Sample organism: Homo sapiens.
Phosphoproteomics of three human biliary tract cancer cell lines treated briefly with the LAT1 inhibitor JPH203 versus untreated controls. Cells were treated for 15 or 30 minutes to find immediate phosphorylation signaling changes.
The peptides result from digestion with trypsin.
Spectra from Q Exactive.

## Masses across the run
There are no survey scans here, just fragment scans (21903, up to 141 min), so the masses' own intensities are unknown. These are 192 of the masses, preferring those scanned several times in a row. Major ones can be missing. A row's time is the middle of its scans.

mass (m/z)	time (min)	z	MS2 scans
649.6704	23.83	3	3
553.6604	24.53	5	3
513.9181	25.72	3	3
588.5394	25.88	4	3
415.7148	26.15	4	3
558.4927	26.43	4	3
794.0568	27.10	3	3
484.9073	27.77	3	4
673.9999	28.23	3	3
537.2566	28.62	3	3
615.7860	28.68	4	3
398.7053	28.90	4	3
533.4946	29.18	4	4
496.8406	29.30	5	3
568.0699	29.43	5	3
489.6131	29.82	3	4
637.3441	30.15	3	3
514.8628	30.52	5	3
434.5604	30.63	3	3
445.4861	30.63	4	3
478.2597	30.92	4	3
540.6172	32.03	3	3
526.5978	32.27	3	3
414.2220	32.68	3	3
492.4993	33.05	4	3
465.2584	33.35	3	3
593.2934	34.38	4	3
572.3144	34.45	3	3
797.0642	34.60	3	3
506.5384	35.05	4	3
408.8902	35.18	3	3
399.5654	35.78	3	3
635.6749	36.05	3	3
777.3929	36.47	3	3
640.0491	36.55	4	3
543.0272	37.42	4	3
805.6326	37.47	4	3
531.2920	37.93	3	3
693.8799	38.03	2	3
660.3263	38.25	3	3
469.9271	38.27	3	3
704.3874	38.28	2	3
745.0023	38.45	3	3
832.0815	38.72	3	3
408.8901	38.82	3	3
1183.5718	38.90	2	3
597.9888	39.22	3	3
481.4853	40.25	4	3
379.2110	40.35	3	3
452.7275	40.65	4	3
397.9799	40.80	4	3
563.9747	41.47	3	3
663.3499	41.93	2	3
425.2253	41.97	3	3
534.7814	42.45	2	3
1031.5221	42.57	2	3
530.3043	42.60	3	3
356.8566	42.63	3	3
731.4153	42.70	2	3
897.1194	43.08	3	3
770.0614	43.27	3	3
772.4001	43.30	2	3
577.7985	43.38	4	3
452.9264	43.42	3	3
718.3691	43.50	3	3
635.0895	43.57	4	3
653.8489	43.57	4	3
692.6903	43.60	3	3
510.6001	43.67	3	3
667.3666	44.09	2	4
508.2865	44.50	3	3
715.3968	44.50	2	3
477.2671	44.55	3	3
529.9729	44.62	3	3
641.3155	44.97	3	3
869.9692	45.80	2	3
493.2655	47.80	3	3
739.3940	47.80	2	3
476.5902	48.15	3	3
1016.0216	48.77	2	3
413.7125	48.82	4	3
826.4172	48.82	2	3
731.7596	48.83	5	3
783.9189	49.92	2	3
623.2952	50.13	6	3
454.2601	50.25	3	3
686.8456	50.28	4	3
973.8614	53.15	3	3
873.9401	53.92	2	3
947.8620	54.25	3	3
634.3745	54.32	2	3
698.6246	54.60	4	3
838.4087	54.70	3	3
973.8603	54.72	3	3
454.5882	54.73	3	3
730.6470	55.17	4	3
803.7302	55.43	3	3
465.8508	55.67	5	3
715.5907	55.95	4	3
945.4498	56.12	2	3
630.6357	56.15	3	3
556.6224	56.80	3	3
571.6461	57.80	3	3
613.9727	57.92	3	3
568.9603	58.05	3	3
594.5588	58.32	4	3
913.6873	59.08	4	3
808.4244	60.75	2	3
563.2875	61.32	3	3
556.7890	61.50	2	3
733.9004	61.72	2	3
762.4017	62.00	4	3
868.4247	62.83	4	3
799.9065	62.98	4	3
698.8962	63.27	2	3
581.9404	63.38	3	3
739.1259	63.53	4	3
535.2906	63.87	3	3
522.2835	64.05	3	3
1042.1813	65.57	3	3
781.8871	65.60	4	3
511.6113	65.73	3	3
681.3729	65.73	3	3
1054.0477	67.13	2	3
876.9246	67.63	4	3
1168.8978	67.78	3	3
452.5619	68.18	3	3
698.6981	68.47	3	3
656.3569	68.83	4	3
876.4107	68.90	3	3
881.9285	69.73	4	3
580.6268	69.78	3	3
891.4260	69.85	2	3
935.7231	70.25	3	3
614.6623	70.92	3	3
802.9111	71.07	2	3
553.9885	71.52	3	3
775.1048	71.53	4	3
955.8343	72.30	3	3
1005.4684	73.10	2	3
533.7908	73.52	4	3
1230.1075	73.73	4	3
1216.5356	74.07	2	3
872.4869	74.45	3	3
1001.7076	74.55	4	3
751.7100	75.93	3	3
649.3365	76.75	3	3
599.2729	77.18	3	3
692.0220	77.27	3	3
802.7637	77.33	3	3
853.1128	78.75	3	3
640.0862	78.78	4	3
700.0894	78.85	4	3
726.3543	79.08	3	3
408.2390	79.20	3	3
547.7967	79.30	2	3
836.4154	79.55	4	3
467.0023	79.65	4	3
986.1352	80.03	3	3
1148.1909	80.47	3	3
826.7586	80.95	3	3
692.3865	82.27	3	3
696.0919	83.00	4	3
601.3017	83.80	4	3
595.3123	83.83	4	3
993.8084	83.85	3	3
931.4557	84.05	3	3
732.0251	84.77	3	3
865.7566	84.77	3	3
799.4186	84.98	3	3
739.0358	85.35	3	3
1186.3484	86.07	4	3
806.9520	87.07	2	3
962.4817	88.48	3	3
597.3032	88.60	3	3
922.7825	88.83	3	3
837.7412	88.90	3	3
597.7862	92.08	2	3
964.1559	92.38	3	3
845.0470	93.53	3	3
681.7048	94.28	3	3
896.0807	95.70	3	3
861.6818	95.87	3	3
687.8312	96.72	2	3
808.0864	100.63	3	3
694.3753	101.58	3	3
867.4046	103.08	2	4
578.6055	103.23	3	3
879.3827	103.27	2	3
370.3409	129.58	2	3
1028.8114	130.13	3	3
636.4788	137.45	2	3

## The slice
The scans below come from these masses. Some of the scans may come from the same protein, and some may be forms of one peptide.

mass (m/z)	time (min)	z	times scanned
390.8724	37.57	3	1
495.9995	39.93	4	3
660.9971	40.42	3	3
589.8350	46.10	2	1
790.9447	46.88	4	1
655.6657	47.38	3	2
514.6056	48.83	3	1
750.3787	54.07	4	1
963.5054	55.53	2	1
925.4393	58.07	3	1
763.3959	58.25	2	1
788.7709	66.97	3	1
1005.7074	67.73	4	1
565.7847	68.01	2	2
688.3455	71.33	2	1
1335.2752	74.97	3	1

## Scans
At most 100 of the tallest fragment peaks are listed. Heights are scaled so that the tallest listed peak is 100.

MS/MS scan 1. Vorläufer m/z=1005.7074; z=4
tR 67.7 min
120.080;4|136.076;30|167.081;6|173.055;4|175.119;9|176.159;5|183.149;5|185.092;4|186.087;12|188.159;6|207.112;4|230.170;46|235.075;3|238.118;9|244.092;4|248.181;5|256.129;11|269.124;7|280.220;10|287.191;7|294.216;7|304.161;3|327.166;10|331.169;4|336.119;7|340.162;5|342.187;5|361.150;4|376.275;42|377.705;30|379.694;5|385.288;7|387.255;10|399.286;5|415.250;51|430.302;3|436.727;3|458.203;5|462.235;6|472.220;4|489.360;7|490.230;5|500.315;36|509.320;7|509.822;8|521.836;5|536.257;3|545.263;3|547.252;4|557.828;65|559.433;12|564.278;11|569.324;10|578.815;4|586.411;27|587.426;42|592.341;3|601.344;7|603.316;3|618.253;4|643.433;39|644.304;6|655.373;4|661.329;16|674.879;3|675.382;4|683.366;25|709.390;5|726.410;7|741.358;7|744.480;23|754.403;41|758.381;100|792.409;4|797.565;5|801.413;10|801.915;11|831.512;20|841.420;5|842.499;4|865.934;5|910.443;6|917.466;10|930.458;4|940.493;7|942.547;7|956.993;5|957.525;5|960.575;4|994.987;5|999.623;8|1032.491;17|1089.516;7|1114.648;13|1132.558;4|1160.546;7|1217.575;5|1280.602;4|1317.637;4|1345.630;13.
Ions assigned: 175.119 -> y1 | 304.161 -> y2 | 564.278 -> y4 | 661.329 -> y5 | 331.169 -> y5^2+ | 758.381 -> y6 | 379.694 -> y6^2+ | 287.191 -> b1 | 415.250 -> b2 | 569.324 -> b4 | 683.366 -> b5 | 754.403 -> b6 | 917.466 -> b7 | 1032.491 -> b8 | 1089.516 -> b9 | 1160.546 -> b10 | 1217.575 -> b11 | 1345.630 -> b12 | 547.252 -> y4-NH3 | 644.304 -> y5-NH3 | 741.358 -> y6-NH3 | 841.420 -> y7-H3PO4 | 387.255 -> a2 | 655.373 -> a5 | 726.410 -> a6 | 1132.558 -> a10 | 1317.637 -> a12 | 186.087 -> internal-GAG | 238.118 -> internal-PSA-H2O | 244.092 -> internal-DGA | 256.129 -> internal-PSA | 269.124 -> internal-PGN | 327.166 -> internal-PSAA | 336.119 -> internal-YDG | 340.162 -> internal-PGNA | 490.230 -> internal-PSAAY | 603.316 -> internal-PSAAYL | 618.253 -> internal-PGNAYD | 136.076 -> immonium Y | 230.170 -> whole tag
Proposed peptide: (+229.16)-GQPGNAYDGAGQPSAAYLSM(+15.99)SQGAVANANST(+79.97)PPPYER [0.80]; or (+229.16)-GQPGNAYDGAGQPSAAYLSM(+15.99)SQGAVANANS(+79.97)TPPPYER [0.05]
The peaks do not settle the modification site.
Protein: RNA-binding protein 14 (RBM14, Q96PK6)

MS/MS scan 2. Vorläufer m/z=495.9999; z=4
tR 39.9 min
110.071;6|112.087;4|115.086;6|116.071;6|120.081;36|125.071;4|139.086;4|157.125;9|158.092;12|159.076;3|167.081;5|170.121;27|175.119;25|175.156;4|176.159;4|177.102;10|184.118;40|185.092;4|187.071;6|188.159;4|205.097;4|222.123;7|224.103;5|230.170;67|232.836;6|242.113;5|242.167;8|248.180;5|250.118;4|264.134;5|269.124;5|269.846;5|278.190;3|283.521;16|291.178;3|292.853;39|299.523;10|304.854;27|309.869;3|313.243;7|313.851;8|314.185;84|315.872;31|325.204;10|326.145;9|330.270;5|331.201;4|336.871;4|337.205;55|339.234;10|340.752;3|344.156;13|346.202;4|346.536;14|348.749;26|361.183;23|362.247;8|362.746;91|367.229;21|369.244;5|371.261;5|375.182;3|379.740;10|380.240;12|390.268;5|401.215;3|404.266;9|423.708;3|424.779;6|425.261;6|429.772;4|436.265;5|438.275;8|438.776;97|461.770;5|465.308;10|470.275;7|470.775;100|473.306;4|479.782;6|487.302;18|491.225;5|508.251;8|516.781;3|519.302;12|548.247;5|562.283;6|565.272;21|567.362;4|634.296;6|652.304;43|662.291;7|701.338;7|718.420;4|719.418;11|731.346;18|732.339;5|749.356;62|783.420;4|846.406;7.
Ions assigned: 175.119 -> y1 | 361.183 -> y3 | 508.251 -> y4 | 565.272 -> y5 | 652.304 -> y6 | 749.356 -> y7 | 375.182 -> y7^2+ | 846.406 -> y8 | 423.708 -> y8^2+ | 367.229 -> b1 | 184.118 -> b1^2+ | 362.746 -> b2^2+ | 242.167 -> b2^3+ | 436.265 -> b3^2+ | 291.178 -> b3^3+ | 158.092 -> y1-NH3 | 344.156 -> y3-NH3 | 491.225 -> y4-NH3 | 548.247 -> y5-NH3 | 634.296 -> y6-H2O | 731.346 -> y7-H2O | 470.775 -> b4-H3PO4^2+ | 519.302 -> b5-H3PO4^2+ | 339.234 -> a1 | 159.076 -> internal-GE-CO | 167.081 -> internal-PS-H2O | 177.102 -> internal-GF-CO | 185.092 -> internal-PS | 187.071 -> internal-GE | 205.097 -> internal-GF | 224.103 -> internal-PSG-H2O | 242.113 -> internal-PSG | 110.071 -> immonium H | 112.087 -> immonium R-NH3 | 120.081 -> immonium F | 230.170 -> whole tag
Proposed peptide: (+229.16)-HK(+229.16)M(+15.99)S(+79.97)PPPSGFGER [0.99]
Protein: Isoform 2 of Ribonucleoprotein PTB-binding 1 (RAVER1, Q8IY67-2)

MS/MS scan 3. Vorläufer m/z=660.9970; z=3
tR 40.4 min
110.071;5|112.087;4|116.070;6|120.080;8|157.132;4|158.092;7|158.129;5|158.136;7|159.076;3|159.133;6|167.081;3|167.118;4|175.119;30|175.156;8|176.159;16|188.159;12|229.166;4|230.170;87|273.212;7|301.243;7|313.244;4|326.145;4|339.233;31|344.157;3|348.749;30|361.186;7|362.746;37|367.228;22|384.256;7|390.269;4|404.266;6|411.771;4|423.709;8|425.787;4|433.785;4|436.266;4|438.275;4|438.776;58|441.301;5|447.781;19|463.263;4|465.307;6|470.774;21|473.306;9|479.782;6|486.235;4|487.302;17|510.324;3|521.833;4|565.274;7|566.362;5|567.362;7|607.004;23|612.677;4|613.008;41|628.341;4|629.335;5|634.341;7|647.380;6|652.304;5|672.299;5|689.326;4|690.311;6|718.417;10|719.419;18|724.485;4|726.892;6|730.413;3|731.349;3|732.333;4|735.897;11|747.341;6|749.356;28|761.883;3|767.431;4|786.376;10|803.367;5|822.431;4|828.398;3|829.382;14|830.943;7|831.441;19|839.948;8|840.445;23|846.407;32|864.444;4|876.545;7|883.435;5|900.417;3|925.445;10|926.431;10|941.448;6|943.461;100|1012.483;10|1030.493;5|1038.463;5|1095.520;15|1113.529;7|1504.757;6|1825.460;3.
The same neutral mass as scan 2, in a different charge state and at about the same time. Shared peaks include that scan's b3^2+, y1, y3, y5, y6, y7, y8 and y8^2+.
Ions assigned: 175.119 -> y1 | 361.186 -> y3 | 565.274 -> y5 | 652.304 -> y6 | 749.356 -> y7 | 846.407 -> y8 | 423.709 -> y8^2+ | 943.461 -> y9 | 367.228 -> b1 | 724.485 -> b2 | 362.746 -> b2^2+ | 436.266 -> b3^2+ | 158.092 -> y1-NH3 | 344.157 -> y3-NH3 | 731.349 -> y7-H2O | 732.333 -> y7-NH3 | 828.398 -> y8-H2O | 829.382 -> y8-NH3 | 925.445 -> y9-H2O | 926.431 -> y9-NH3 | 1012.483 -> y10-H3PO4 | 470.774 -> b4-H3PO4^2+ | 339.233 -> a1 | 628.341 -> prec-H3PO4^3+ | 486.235 -> internal-PPSGF | 672.299 -> internal-K(+229.16)M(+15.99)S(+79.97) | 110.071 -> immonium H | 112.087 -> immonium R-NH3 | 120.080 -> immonium F | 230.170 -> whole tag
Proposed peptide: (+229.16)-HK(+229.16)M(+15.99)S(+79.97)PPPSGFGER [0.99]
Protein: Isoform 2 of Ribonucleoprotein PTB-binding 1 (RAVER1, Q8IY67-2)

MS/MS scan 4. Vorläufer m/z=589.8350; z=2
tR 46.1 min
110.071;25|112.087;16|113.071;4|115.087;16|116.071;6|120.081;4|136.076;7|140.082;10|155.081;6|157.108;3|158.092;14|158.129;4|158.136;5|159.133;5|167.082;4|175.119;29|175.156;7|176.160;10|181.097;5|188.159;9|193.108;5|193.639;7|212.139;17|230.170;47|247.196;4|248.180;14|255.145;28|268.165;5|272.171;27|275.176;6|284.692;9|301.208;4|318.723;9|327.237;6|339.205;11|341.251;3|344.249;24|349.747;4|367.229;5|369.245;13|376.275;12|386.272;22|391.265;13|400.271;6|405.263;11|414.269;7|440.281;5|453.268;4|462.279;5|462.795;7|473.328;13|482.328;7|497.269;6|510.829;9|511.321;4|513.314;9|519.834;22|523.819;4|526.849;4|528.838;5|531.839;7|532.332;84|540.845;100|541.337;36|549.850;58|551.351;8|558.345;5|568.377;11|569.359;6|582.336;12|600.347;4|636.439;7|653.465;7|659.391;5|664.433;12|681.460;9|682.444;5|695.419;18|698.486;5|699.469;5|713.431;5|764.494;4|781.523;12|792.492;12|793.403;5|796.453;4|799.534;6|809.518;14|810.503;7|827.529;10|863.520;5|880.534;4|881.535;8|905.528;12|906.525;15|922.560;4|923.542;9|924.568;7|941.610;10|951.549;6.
Ions assigned: 175.119 -> y1 | 272.171 -> y2 | 513.314 -> y4 | 793.403 -> y6 | 386.272 -> b1 | 157.108 -> y1-H2O | 158.092 -> y1-NH3 | 255.145 -> y2-NH3 | 582.336 -> y5-H3PO4 | 695.419 -> y6-H3PO4 | 482.328 -> b2-NH3 | 568.377 -> b3-H3PO4 | 681.460 -> b4-H3PO4 | 809.518 -> b5-H3PO4 | 405.263 -> b5-H3PO4^2+ | 540.845 -> prec-H3PO4^2+ | 339.205 -> internal-LQP | 112.087 -> immonium R-NH3 | 230.170 -> whole tag
Proposed peptide: (+229.16)-RLS(+79.97)LQPR [0.99]
Protein: Pleckstrin homology domain-containing family A member 6 (PLEKHA6, Q9Y2H5)

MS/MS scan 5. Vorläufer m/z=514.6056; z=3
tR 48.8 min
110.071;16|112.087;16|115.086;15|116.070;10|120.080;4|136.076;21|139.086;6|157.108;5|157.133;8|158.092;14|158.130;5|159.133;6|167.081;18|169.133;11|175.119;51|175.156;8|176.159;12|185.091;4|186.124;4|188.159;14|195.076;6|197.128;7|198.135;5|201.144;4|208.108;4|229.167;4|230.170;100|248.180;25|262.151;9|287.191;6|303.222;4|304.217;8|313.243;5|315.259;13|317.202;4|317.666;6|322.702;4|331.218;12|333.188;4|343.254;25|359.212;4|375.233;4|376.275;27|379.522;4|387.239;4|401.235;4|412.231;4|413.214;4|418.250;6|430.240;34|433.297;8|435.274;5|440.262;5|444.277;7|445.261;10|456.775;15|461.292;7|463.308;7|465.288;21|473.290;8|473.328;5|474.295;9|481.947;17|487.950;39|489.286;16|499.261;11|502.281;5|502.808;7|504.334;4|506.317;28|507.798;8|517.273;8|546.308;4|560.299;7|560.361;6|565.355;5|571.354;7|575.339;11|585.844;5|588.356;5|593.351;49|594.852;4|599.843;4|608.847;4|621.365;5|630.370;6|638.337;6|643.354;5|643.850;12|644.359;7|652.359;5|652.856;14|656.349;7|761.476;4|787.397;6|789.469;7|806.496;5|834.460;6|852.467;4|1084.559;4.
Ions assigned: 175.119 -> y1 | 333.188 -> y3 | 430.240 -> y4 | 343.254 -> b1 | 506.317 -> b2 | 593.351 -> b3 | 789.469 -> b5 | 473.290 -> b6^2+ | 157.108 -> y1-H2O | 158.092 -> y1-NH3 | 412.231 -> y4-H2O | 413.214 -> y4-NH3 | 499.261 -> y5-H3PO4 | 575.339 -> b3-H2O | 507.798 -> b7-H3PO4^2+ | 599.843 -> b9-H3PO4^2+ | 315.259 -> a1 | 565.355 -> a3 | 761.476 -> a5 | 481.947 -> prec-H3PO4^3+ | 440.262 -> internal-SPVR | 112.087 -> immonium R-NH3 | 136.076 -> immonium Y | 230.170 -> whole tag
Proposed peptide: (+229.16)-IYSPVRS(+79.97)PSAR [0.85]; or (+229.16)-IYS(+79.97)PVRSPSAR [0.15]
The peaks do not settle the modification site.
Protein: Pleckstrin homology domain-containing family A member 6 (PLEKHA6, Q9Y2H5)

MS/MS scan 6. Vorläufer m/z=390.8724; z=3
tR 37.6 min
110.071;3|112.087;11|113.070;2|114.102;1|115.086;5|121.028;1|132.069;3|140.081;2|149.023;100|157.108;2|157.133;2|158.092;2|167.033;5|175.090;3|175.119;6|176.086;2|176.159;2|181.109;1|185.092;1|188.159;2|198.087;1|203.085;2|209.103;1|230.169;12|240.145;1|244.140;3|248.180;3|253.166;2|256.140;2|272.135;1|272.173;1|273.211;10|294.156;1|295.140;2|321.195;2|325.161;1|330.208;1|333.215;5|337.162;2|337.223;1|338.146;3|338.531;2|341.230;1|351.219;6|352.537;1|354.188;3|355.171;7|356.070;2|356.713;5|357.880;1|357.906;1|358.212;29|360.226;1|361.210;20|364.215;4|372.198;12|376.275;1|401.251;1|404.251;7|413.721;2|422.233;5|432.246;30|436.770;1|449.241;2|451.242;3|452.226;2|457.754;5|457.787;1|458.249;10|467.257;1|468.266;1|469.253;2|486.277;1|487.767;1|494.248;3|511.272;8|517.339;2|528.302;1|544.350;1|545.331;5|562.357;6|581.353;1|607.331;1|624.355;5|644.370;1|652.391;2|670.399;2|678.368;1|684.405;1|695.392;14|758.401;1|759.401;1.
Ions assigned: 175.119 -> y1 | 361.210 -> b1 | 432.246 -> b2 | 545.331 -> b3 | 351.219 -> b4^2+ | 157.108 -> y1-H2O | 158.092 -> y1-NH3 | 244.140 -> y2-H3PO4 | 372.198 -> y3-H3PO4 | 528.302 -> y4-H3PO4 | 321.195 -> y5-H3PO4^2+ | 356.713 -> y6-H3PO4^2+ | 684.405 -> b4-NH3 | 333.215 -> a1 | 404.251 -> a2 | 517.339 -> a3 | 358.212 -> prec-H3PO4^3+ | 341.230 -> internal-ALR | 112.087 -> immonium R-NH3 | 230.169 -> whole tag
Proposed peptide: (+229.16)-MALRQS(+79.97)R [0.95]
Protein: Tyrosine-protein phosphatase non-receptor type 13 (PTPN13, Q12923)

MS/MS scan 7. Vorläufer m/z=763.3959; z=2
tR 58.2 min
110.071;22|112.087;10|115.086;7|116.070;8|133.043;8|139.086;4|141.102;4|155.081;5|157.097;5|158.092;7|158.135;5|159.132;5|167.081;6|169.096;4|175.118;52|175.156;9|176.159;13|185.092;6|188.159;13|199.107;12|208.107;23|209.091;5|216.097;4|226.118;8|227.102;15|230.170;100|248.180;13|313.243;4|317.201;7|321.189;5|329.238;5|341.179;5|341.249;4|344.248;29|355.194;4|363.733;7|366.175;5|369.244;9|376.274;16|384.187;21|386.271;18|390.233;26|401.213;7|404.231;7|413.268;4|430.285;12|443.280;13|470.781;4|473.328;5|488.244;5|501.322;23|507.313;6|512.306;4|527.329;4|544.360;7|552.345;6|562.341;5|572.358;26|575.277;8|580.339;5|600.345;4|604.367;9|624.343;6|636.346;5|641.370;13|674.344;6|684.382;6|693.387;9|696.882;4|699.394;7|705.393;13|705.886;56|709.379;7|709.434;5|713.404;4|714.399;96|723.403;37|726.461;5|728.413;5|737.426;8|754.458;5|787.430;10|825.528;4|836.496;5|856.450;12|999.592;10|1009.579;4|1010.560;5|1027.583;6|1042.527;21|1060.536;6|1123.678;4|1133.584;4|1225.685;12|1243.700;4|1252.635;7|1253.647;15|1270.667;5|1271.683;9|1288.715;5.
Ions assigned: 175.118 -> y1 | 401.213 -> y3 | 488.244 -> y4 | 575.277 -> y5 | 674.344 -> y6 | 787.430 -> y7 | 386.271 -> b1 | 158.092 -> y1-NH3 | 384.187 -> y3-NH3 | 856.450 -> y8-H3PO4 | 1042.527 -> y9-H3PO4 | 641.370 -> b3-H3PO4 | 754.458 -> b4-H3PO4 | 470.781 -> b6-H3PO4^2+ | 1027.583 -> b7-H3PO4 | 544.360 -> a2 | 714.399 -> prec-H3PO4^2+ | 112.087 -> immonium R-NH3 | 230.170 -> whole tag
Proposed peptide: (+229.16)-RWS(+79.97)IVSSPER [0.90]
Protein: Tyrosine-protein phosphatase non-receptor type 13 (PTPN13, Q12923)

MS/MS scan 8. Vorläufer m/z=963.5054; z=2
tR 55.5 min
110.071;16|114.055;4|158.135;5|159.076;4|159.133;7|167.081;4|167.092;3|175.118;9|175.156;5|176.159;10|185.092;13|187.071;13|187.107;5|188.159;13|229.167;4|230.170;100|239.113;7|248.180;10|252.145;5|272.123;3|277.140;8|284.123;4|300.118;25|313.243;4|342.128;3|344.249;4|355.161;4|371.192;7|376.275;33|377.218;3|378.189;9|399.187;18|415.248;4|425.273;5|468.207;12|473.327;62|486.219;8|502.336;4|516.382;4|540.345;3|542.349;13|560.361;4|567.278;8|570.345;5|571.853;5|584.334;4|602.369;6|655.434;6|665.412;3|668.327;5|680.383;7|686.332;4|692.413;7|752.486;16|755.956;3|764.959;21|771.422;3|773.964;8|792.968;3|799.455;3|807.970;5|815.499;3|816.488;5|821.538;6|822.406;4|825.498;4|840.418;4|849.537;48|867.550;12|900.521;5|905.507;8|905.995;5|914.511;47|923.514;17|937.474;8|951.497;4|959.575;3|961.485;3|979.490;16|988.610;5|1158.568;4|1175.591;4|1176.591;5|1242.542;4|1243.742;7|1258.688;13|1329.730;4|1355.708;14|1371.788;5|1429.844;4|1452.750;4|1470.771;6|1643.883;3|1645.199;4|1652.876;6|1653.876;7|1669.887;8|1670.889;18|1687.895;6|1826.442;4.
Ions assigned: 376.275 -> y1 | 473.327 -> y2 | 114.055 -> b1 | 185.092 -> b2 | 300.118 -> b3 | 399.187 -> b4 | 486.219 -> b5 | 686.332 -> b7 | 979.490 -> b9 | 542.349 -> y3-H3PO4 | 655.434 -> y4-H3PO4 | 752.486 -> y5-H3PO4 | 849.537 -> y6-H3PO4 | 571.853 -> y8-H3PO4^2+ | 1243.742 -> y9-H3PO4 | 1429.844 -> y11-H3PO4 | 764.959 -> y12-H3PO4^2+ | 167.081 -> b2-H2O | 468.207 -> b5-H2O | 567.278 -> b6-H2O | 668.327 -> b7-H2O | 961.485 -> b9-H2O | 1355.708 -> b13-H3PO4 | 1452.750 -> b14-H3PO4 | 272.123 -> a3 | 371.192 -> a4 | 951.497 -> a9 | 914.511 -> prec-H3PO4^2+ | 159.076 -> internal-AD-CO | 187.071 -> internal-AD | 187.107 -> internal-VS | 239.113 -> internal-TH | 110.071 -> immonium H | 230.170 -> whole tag
Proposed peptide: (+42.01)-AADVSVTHRPPLS(+79.97)PK(+229.16) [0.99]
Protein: Isoform 2 of Ribonucleoprotein PTB-binding 1 (RAVER1, Q8IY67-2) (or a close relative)

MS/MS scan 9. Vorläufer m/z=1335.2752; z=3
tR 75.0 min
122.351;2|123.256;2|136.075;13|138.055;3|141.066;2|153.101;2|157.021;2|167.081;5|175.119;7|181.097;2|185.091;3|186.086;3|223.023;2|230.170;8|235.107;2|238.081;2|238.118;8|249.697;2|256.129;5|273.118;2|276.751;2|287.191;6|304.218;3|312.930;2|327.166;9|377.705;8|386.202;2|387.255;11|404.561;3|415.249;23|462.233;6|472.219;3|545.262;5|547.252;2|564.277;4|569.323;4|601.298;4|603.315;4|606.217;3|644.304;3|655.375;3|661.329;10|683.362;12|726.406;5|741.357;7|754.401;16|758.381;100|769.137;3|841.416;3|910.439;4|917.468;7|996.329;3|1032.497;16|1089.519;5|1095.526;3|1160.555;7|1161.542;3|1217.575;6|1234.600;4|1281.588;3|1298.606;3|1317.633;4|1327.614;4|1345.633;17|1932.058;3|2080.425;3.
Ions assigned: 175.119 -> y1 | 564.277 -> y4 | 661.329 -> y5 | 758.381 -> y6 | 287.191 -> b1 | 415.249 -> b2 | 569.323 -> b4 | 683.362 -> b5 | 754.401 -> b6 | 917.468 -> b7 | 1032.497 -> b8 | 1089.519 -> b9 | 1160.555 -> b10 | 1217.575 -> b11 | 1345.633 -> b12 | 547.252 -> y4-NH3 | 644.304 -> y5-NH3 | 741.357 -> y6-NH3 | 841.416 -> y7-H3PO4 | 1298.606 -> y12-H3PO4 | 1327.614 -> b12-H2O | 387.255 -> a2 | 655.375 -> a5 | 726.406 -> a6 | 1317.633 -> a12 | 167.081 -> internal-PS-H2O | 185.091 -> internal-PS | 186.086 -> internal-NA | 235.107 -> internal-AY | 238.118 -> internal-PSA-H2O | 256.129 -> internal-PSA | 273.118 -> internal-SQG | 327.166 -> internal-PSAA | 603.315 -> internal-PSAAYL | 136.075 -> immonium Y | 230.170 -> whole tag
Proposed peptide: (+229.16)-GQPGNAYDGAGQPSAAYLSMSQGAVANANST(+79.97)PPPYER [0.80]; or (+229.16)-GQPGNAYDGAGQPSAAYLSMSQGAVANANS(+79.97)TPPPYER [0.10]
The peaks do not settle the modification site.
Protein: RNA-binding protein 14 (RBM14, Q96PK6)

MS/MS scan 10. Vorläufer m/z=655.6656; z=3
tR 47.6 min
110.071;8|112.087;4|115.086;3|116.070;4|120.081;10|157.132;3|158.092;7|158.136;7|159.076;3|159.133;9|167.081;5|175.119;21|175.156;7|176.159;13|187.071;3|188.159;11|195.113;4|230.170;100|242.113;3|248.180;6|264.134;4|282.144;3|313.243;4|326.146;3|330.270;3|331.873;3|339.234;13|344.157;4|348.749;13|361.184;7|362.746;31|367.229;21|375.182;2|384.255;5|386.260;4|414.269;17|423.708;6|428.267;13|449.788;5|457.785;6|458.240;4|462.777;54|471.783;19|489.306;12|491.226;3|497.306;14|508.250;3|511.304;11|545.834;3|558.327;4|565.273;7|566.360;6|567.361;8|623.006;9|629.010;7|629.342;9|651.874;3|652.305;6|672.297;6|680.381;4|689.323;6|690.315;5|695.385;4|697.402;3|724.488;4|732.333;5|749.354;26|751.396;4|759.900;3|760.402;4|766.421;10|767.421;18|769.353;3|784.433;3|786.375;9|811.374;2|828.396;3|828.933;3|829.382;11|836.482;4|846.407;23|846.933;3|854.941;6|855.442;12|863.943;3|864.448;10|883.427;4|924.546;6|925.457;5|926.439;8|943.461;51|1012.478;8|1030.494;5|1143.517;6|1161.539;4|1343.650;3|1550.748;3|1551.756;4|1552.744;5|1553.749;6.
Against scan 3, the neutral mass is about 15.99 Da lighter. Shared peaks include scan 3's y1, y3, y5, y6, y7, y8, y8^2+ and y9. Moved by the same mass, divided by the ion's charge: scan 3's b3^2+ to 428.267.
Ions assigned: 175.119 -> y1 | 361.184 -> y3 | 508.250 -> y4 | 565.273 -> y5 | 652.305 -> y6 | 749.354 -> y7 | 375.182 -> y7^2+ | 846.407 -> y8 | 423.708 -> y8^2+ | 943.461 -> y9 | 367.229 -> b1 | 724.488 -> b2 | 362.746 -> b2^2+ | 428.267 -> b3^2+ | 158.092 -> y1-NH3 | 344.157 -> y3-NH3 | 491.226 -> y4-NH3 | 732.333 -> y7-NH3 | 828.396 -> y8-H2O | 829.382 -> y8-NH3 | 925.457 -> y9-H2O | 926.439 -> y9-NH3 | 1012.478 -> y10-H3PO4 | 1143.517 -> y11-H3PO4 | 924.546 -> b4-H3PO4 | 462.777 -> b4-H3PO4^2+ | 511.304 -> b5-H3PO4^2+ | 651.874 -> b8-H3PO4^2+ | 680.381 -> b9-H3PO4^2+ | 339.234 -> a1 | 623.006 -> prec-H3PO4^3+ | 159.076 -> internal-GE-CO | 187.071 -> internal-GE | 195.113 -> internal-PP | 242.113 -> internal-PSG | 264.134 -> internal-PPS-H2O | 282.144 -> internal-PPS | 489.306 -> internal-K(+229.16)M | 110.071 -> immonium H | 112.087 -> immonium R-NH3 | 120.081 -> immonium F | 230.170 -> whole tag
Proposed peptide: (+229.16)-HK(+229.16)MS(+79.97)PPPSGFGER [0.99]
Protein: Isoform 2 of Ribonucleoprotein PTB-binding 1 (RAVER1, Q8IY67-2)

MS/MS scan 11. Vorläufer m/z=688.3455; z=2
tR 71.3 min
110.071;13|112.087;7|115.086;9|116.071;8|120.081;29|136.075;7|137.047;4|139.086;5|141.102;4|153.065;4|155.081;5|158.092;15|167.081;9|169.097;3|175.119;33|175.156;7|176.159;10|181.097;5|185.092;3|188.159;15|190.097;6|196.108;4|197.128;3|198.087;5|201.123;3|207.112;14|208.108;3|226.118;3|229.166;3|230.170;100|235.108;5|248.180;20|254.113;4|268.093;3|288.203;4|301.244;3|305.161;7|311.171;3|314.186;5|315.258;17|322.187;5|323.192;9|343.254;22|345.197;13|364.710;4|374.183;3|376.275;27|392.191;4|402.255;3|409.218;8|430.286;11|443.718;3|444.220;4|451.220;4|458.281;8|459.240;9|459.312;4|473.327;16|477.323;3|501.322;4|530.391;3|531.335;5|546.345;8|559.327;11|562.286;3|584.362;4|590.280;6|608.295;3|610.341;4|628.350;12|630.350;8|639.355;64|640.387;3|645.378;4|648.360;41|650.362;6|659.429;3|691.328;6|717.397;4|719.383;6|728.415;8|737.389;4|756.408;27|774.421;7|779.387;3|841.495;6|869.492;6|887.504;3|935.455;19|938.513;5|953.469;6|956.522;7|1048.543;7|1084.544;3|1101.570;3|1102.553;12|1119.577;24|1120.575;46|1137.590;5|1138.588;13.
Ions assigned: 175.119 -> y1 | 322.187 -> y2 | 409.218 -> y3 | 650.362 -> y5 | 343.254 -> b1 | 430.286 -> b2 | 559.327 -> b3 | 158.092 -> y1-NH3 | 305.161 -> y2-NH3 | 392.191 -> y3-NH3 | 719.383 -> y6-H3PO4 | 935.455 -> y8-H3PO4 | 628.350 -> b4-H3PO4 | 756.408 -> b5-H3PO4 | 869.492 -> b6-H3PO4 | 956.522 -> b7-H3PO4 | 315.258 -> a1 | 531.335 -> a3 | 639.355 -> prec-H3PO4^2+ | 112.087 -> immonium R-NH3 | 120.081 -> immonium F | 230.170 -> whole tag
Proposed peptide: (+229.16)-LSES(+79.97)QLSFR [0.99]
Protein: RNA-binding protein 14 (RBM14, Q96PK6)

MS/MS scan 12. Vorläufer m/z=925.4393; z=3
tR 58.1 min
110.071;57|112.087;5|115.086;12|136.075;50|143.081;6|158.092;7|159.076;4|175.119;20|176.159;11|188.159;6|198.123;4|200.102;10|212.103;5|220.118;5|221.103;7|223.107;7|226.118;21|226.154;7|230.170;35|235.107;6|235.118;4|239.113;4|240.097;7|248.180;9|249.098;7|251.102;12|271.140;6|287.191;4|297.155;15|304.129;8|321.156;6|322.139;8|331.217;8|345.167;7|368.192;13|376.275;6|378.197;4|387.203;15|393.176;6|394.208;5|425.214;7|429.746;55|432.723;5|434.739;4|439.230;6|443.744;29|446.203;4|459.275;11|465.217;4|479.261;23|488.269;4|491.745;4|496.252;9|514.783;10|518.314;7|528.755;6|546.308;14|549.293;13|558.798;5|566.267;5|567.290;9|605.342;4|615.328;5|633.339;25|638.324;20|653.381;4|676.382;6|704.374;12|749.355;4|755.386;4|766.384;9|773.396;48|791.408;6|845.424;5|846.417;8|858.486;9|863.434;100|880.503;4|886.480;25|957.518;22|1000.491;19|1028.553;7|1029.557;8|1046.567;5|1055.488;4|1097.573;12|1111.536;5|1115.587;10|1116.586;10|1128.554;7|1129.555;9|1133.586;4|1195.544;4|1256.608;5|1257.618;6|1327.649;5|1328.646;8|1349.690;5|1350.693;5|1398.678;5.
Ions assigned: 175.119 -> y1 | 425.214 -> y3 | 496.252 -> y4 | 567.290 -> y5 | 638.324 -> y6 | 766.384 -> y7 | 863.434 -> y8 | 1000.491 -> y9 | 1128.554 -> y10 | 1256.608 -> y11 | 1327.649 -> y12 | 1398.678 -> y13 | 331.217 -> b1 | 459.275 -> b2 | 546.308 -> b3 | 633.339 -> b4 | 704.374 -> b5 | 1055.488 -> b8 | 158.092 -> y1-NH3 | 321.156 -> y2-NH3 | 749.355 -> y7-NH3 | 845.424 -> y8-H2O | 846.417 -> y8-NH3 | 491.745 -> y9-H2O^2+ | 1111.536 -> y10-NH3 | 615.328 -> b4-H2O | 773.396 -> b6-H3PO4 | 886.480 -> b7-H3PO4 | 957.518 -> b8-H3PO4 | 1028.553 -> b9-H3PO4 | 1115.587 -> b10-H3PO4 | 1195.544 -> b10-H2O | 1349.690 -> b12-H3PO4 | 518.314 -> a3 | 605.342 -> a4 | 676.382 -> a5 | 115.086 -> internal-AA-CO | 143.081 -> internal-AA | 159.076 -> internal-SA | 198.123 -> internal-PQ-CO | 200.102 -> internal-AQ | 223.107 -> internal-SY-CO | 226.118 -> internal-PQ | 235.107 -> internal-YA | 235.118 -> internal-HP | 251.102 -> internal-SY | 271.140 -> internal-AAQ | 297.155 -> internal-PQA | 304.129 -> internal-ASY-H2O | 322.139 -> internal-ASY | 368.192 -> internal-PQAA | 393.176 -> internal-AASY | 439.230 -> internal-PQAAA | 465.217 -> internal-AQQH | 110.071 -> immonium H | 112.087 -> immonium R-NH3 | 136.075 -> immonium Y | 230.170 -> whole tag | 1029.557 -> b9-H3PO4 iso1 | 1116.586 -> b10-H3PO4 iso1 | 1129.555 -> y10 iso1 | 1257.618 -> y11 iso1 | 1350.693 -> b12-H3PO4 iso1
Proposed peptide: (+229.16)-TQSSAS(+79.97)LAASYAAQQHPQAAASYR [0.99]
Protein: RNA-binding protein 14 (RBM14, Q96PK6)

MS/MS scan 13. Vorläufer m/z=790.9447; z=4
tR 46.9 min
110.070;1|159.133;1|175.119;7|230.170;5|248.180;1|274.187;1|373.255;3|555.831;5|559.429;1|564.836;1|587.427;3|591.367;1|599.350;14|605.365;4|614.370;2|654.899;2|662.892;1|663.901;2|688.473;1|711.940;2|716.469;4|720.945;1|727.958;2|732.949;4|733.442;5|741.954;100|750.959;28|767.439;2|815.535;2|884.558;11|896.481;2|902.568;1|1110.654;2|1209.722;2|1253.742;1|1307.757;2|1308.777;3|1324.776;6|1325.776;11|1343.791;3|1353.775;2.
Ions assigned: no ion series assigned
Proposed peptide: unassigned

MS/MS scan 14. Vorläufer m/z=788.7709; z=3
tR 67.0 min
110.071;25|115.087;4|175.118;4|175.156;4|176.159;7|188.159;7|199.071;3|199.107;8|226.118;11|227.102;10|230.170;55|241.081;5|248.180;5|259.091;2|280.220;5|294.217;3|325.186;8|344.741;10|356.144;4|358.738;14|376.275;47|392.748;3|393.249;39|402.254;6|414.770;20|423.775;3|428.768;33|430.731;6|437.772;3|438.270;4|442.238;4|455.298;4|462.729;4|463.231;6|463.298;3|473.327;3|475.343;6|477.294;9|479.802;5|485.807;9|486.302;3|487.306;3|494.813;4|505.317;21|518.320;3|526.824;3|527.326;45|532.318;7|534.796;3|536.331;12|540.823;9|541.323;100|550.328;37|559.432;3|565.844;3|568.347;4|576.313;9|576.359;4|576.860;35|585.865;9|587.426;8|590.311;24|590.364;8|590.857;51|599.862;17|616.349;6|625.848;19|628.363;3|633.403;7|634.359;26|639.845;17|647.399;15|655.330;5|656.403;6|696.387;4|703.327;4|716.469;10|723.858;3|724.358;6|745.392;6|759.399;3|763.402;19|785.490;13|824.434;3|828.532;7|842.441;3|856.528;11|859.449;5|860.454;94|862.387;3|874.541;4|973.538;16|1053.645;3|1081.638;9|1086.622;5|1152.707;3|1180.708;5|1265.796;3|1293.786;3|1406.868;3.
Ions assigned: 376.275 -> y1 | 505.317 -> y2 | 634.359 -> y3 | 763.402 -> y4 | 860.454 -> y5 | 430.731 -> y5^2+ | 973.538 -> y6 | 1086.622 -> y7 | 587.426 -> b1 | 294.217 -> b1^2+ | 716.469 -> b2 | 358.738 -> b2^2+ | 442.238 -> b3^2+ | 590.311 -> b6^2+ | 639.845 -> b7^2+ | 696.387 -> b8^2+ | 487.306 -> y2-H2O | 616.349 -> y3-H2O | 745.392 -> y4-H2O | 842.441 -> y5-H2O | 785.490 -> b3-H3PO4 | 393.249 -> b3-H3PO4^2+ | 856.528 -> b4-H3PO4 | 428.768 -> b4-H3PO4^2+ | 477.294 -> b5-H3PO4^2+ | 1081.638 -> b6-H3PO4 | 541.323 -> b6-H3PO4^2+ | 1180.708 -> b7-H3PO4 | 590.857 -> b7-H3PO4^2+ | 1293.786 -> b8-H3PO4 | 647.399 -> b8-H3PO4^2+ | 1406.868 -> b9-H3PO4 | 559.432 -> a1 | 199.107 -> internal-PE-CO | 226.118 -> internal-PQ | 227.102 -> internal-PE | 241.081 -> internal-EE-H2O | 259.091 -> internal-EE | 325.186 -> internal-PQV | 356.144 -> internal-PEE | 438.270 -> internal-PQVL | 230.170 -> whole tag
Proposed peptide: (+229.16)-K(+229.16)ES(+79.97)APQVLLPEEEK(+229.16) [0.99]
Protein: Isoform 1 of Rho guanine nucleotide exchange factor 7 (ARHGEF7, Q14155-1) (or a close relative)

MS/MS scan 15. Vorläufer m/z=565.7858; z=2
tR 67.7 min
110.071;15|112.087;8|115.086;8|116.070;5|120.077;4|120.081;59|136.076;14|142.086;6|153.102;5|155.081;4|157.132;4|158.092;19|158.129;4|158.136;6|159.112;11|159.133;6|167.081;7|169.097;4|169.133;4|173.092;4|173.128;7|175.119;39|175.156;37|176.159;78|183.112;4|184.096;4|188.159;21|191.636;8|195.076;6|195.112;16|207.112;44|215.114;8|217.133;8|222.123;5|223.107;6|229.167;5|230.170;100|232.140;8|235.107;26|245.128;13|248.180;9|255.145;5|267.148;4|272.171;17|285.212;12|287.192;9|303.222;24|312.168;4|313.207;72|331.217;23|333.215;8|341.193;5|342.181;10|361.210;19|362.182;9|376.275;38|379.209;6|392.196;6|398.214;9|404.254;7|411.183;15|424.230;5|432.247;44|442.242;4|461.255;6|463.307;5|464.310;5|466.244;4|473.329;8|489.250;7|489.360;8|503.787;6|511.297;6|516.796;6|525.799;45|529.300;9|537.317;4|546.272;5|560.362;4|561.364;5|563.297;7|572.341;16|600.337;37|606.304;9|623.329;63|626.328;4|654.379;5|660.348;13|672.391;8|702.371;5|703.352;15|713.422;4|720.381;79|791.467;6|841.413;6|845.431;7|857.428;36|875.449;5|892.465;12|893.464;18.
Ions assigned: 175.119 -> y1 | 232.140 -> y2 | 379.209 -> y3 | 623.329 -> y5 | 312.168 -> y5^2+ | 720.381 -> y6 | 411.183 -> b1 | 158.092 -> y1-NH3 | 215.114 -> y2-NH3 | 362.182 -> y3-NH3 | 606.304 -> y5-NH3 | 703.352 -> y6-NH3 | 654.379 -> b4-H3PO4 | 516.796 -> prec-H3PO4^2+ | 342.181 -> internal-PPF | 392.196 -> internal-PFF | 489.250 -> internal-PPFF | 546.272 -> internal-PPFFG | 112.087 -> immonium R-NH3 | 120.081 -> immonium F | 230.170 -> whole tag
Proposed peptide: (+229.16)-T(+79.97)PPFFGR [0.99]
Protein: RNA-binding protein 14 (RBM14, Q96PK6)

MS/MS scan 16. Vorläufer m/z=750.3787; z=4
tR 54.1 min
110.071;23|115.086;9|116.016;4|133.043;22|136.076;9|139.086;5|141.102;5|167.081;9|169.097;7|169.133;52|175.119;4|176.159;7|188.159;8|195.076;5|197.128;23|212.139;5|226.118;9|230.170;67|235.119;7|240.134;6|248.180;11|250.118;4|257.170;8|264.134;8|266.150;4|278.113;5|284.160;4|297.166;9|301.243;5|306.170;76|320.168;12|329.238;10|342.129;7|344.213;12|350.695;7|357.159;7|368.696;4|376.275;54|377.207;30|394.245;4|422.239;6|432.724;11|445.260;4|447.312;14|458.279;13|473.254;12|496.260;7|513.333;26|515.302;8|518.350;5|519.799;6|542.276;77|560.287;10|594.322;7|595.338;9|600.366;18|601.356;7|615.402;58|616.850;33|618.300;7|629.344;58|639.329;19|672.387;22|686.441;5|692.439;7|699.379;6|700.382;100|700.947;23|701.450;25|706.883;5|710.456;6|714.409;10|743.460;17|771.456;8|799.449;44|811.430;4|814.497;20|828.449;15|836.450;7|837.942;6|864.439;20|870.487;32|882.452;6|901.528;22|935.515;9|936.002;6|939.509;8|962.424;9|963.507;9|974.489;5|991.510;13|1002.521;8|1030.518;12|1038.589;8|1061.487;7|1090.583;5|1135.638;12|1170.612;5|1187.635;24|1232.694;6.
Ions assigned: 376.275 -> y1 | 447.312 -> y2 | 518.350 -> y3 | 615.402 -> y4 | 686.441 -> y5 | 743.460 -> y6 | 814.497 -> y7 | 901.528 -> y8 | 1038.589 -> y9 | 519.799 -> y9^2+ | 1135.638 -> y10 | 1232.694 -> y11 | 616.850 -> y11^2+ | 329.238 -> b1 | 458.279 -> b2 | 515.302 -> b3 | 629.344 -> b4 | 700.382 -> b5 | 799.449 -> b6 | 870.487 -> b7 | 1030.518 -> b8 | 837.942 -> y16-H3PO4^2+ | 936.002 -> y18-H3PO4^2+ | 301.243 -> a1 | 672.387 -> a5 | 771.456 -> a6 | 1002.521 -> a8 | 226.118 -> internal-GAP | 240.134 -> internal-APA | 266.150 -> internal-PVS-H2O | 284.160 -> internal-PVS | 357.159 -> internal-C(+57.02)PV | 110.071 -> immonium H | 133.043 -> immonium C(cam) | 230.170 -> whole tag
Proposed peptide: (+229.16)-VEGNAVAC(+57.02)PVSSAQS(+79.97)PPHSAGAPAAK(+229.16) [0.65]; or (+229.16)-VEGNAVAC(+57.02)PVSS(+79.97)AQSPPHSAGAPAAK(+229.16) [0.15]; or (+229.16)-VEGNAVAC(+57.02)PVS(+79.97)SAQSPPHSAGAPAAK(+229.16) [0.15]
The peaks do not settle the modification site.
Protein: Histone-lysine N-methyltransferase 2C (KMT2C, Q8NEZ4)

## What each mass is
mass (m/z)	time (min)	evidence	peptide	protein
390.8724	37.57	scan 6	(+229.16)-MALRQS(+79.97)R	PTPN13
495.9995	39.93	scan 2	(+229.16)-HK(+229.16)M(+15.99)S(+79.97)PPPSGFGER	RAVER1
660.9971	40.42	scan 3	(+229.16)-HK(+229.16)M(+15.99)S(+79.97)PPPSGFGER	RAVER1
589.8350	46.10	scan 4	(+229.16)-RLS(+79.97)LQPR	PLEKHA6
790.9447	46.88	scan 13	unknown	-
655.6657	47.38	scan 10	(+229.16)-HK(+229.16)MS(+79.97)PPPSGFGER	RAVER1
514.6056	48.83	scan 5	(+229.16)-IYSPVRS(+79.97)PSAR (site uncertain)	PLEKHA6
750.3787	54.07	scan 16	(+229.16)-VEGNAVAC(+57.02)PVSSAQS(+79.97)PPHSAGAPAAK(+229.16) (site uncertain)	KMT2C
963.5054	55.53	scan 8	(+42.01)-AADVSVTHRPPLS(+79.97)PK(+229.16)	RAVER1 (or a close relative)
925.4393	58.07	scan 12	(+229.16)-TQSSAS(+79.97)LAASYAAQQHPQAAASYR	RBM14
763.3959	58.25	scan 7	(+229.16)-RWS(+79.97)IVSSPER	PTPN13
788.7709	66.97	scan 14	(+229.16)-K(+229.16)ES(+79.97)APQVLLPEEEK(+229.16)	ARHGEF7 (or a close relative)
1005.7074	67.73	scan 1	(+229.16)-GQPGNAYDGAGQPSAAYLSM(+15.99)SQGAVANANST(+79.97)PPPYER (site uncertain)	RBM14
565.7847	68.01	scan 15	(+229.16)-T(+79.97)PPFFGR	RBM14
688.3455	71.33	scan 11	(+229.16)-LSES(+79.97)QLSFR	RBM14
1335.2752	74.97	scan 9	(+229.16)-GQPGNAYDGAGQPSAAYLSMSQGAVANANST(+79.97)PPPYER (site uncertain)	RBM14

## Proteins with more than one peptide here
- Scans 1, 9, 11, 12 and 15: 4 peptides of RNA-binding protein 14 (RBM14, Q96PK6). These scans cover residues 206-212, 518-578 and 617-625 of its 669 residues.
- Scans 2, 3, 8 and 10: 2 peptides of Isoform 2 of Ribonucleoprotein PTB-binding 1 (RAVER1, Q8IY67-2). These scans cover residues 2-16 and 614-626 of its 739 residues. 1 of the peptides could also come from a close relative.
- Scans 4 and 5: 2 peptides of Pleckstrin homology domain-containing family A member 6 (PLEKHA6, Q9Y2H5). These scans cover residues 446-452 and 470-480 of its 1048 residues.
- Scans 6 and 7: 2 peptides of Tyrosine-protein phosphatase non-receptor type 13 (PTPN13, Q12923). These scans cover residues 494-500 and 1080-1089 of its 2485 residues.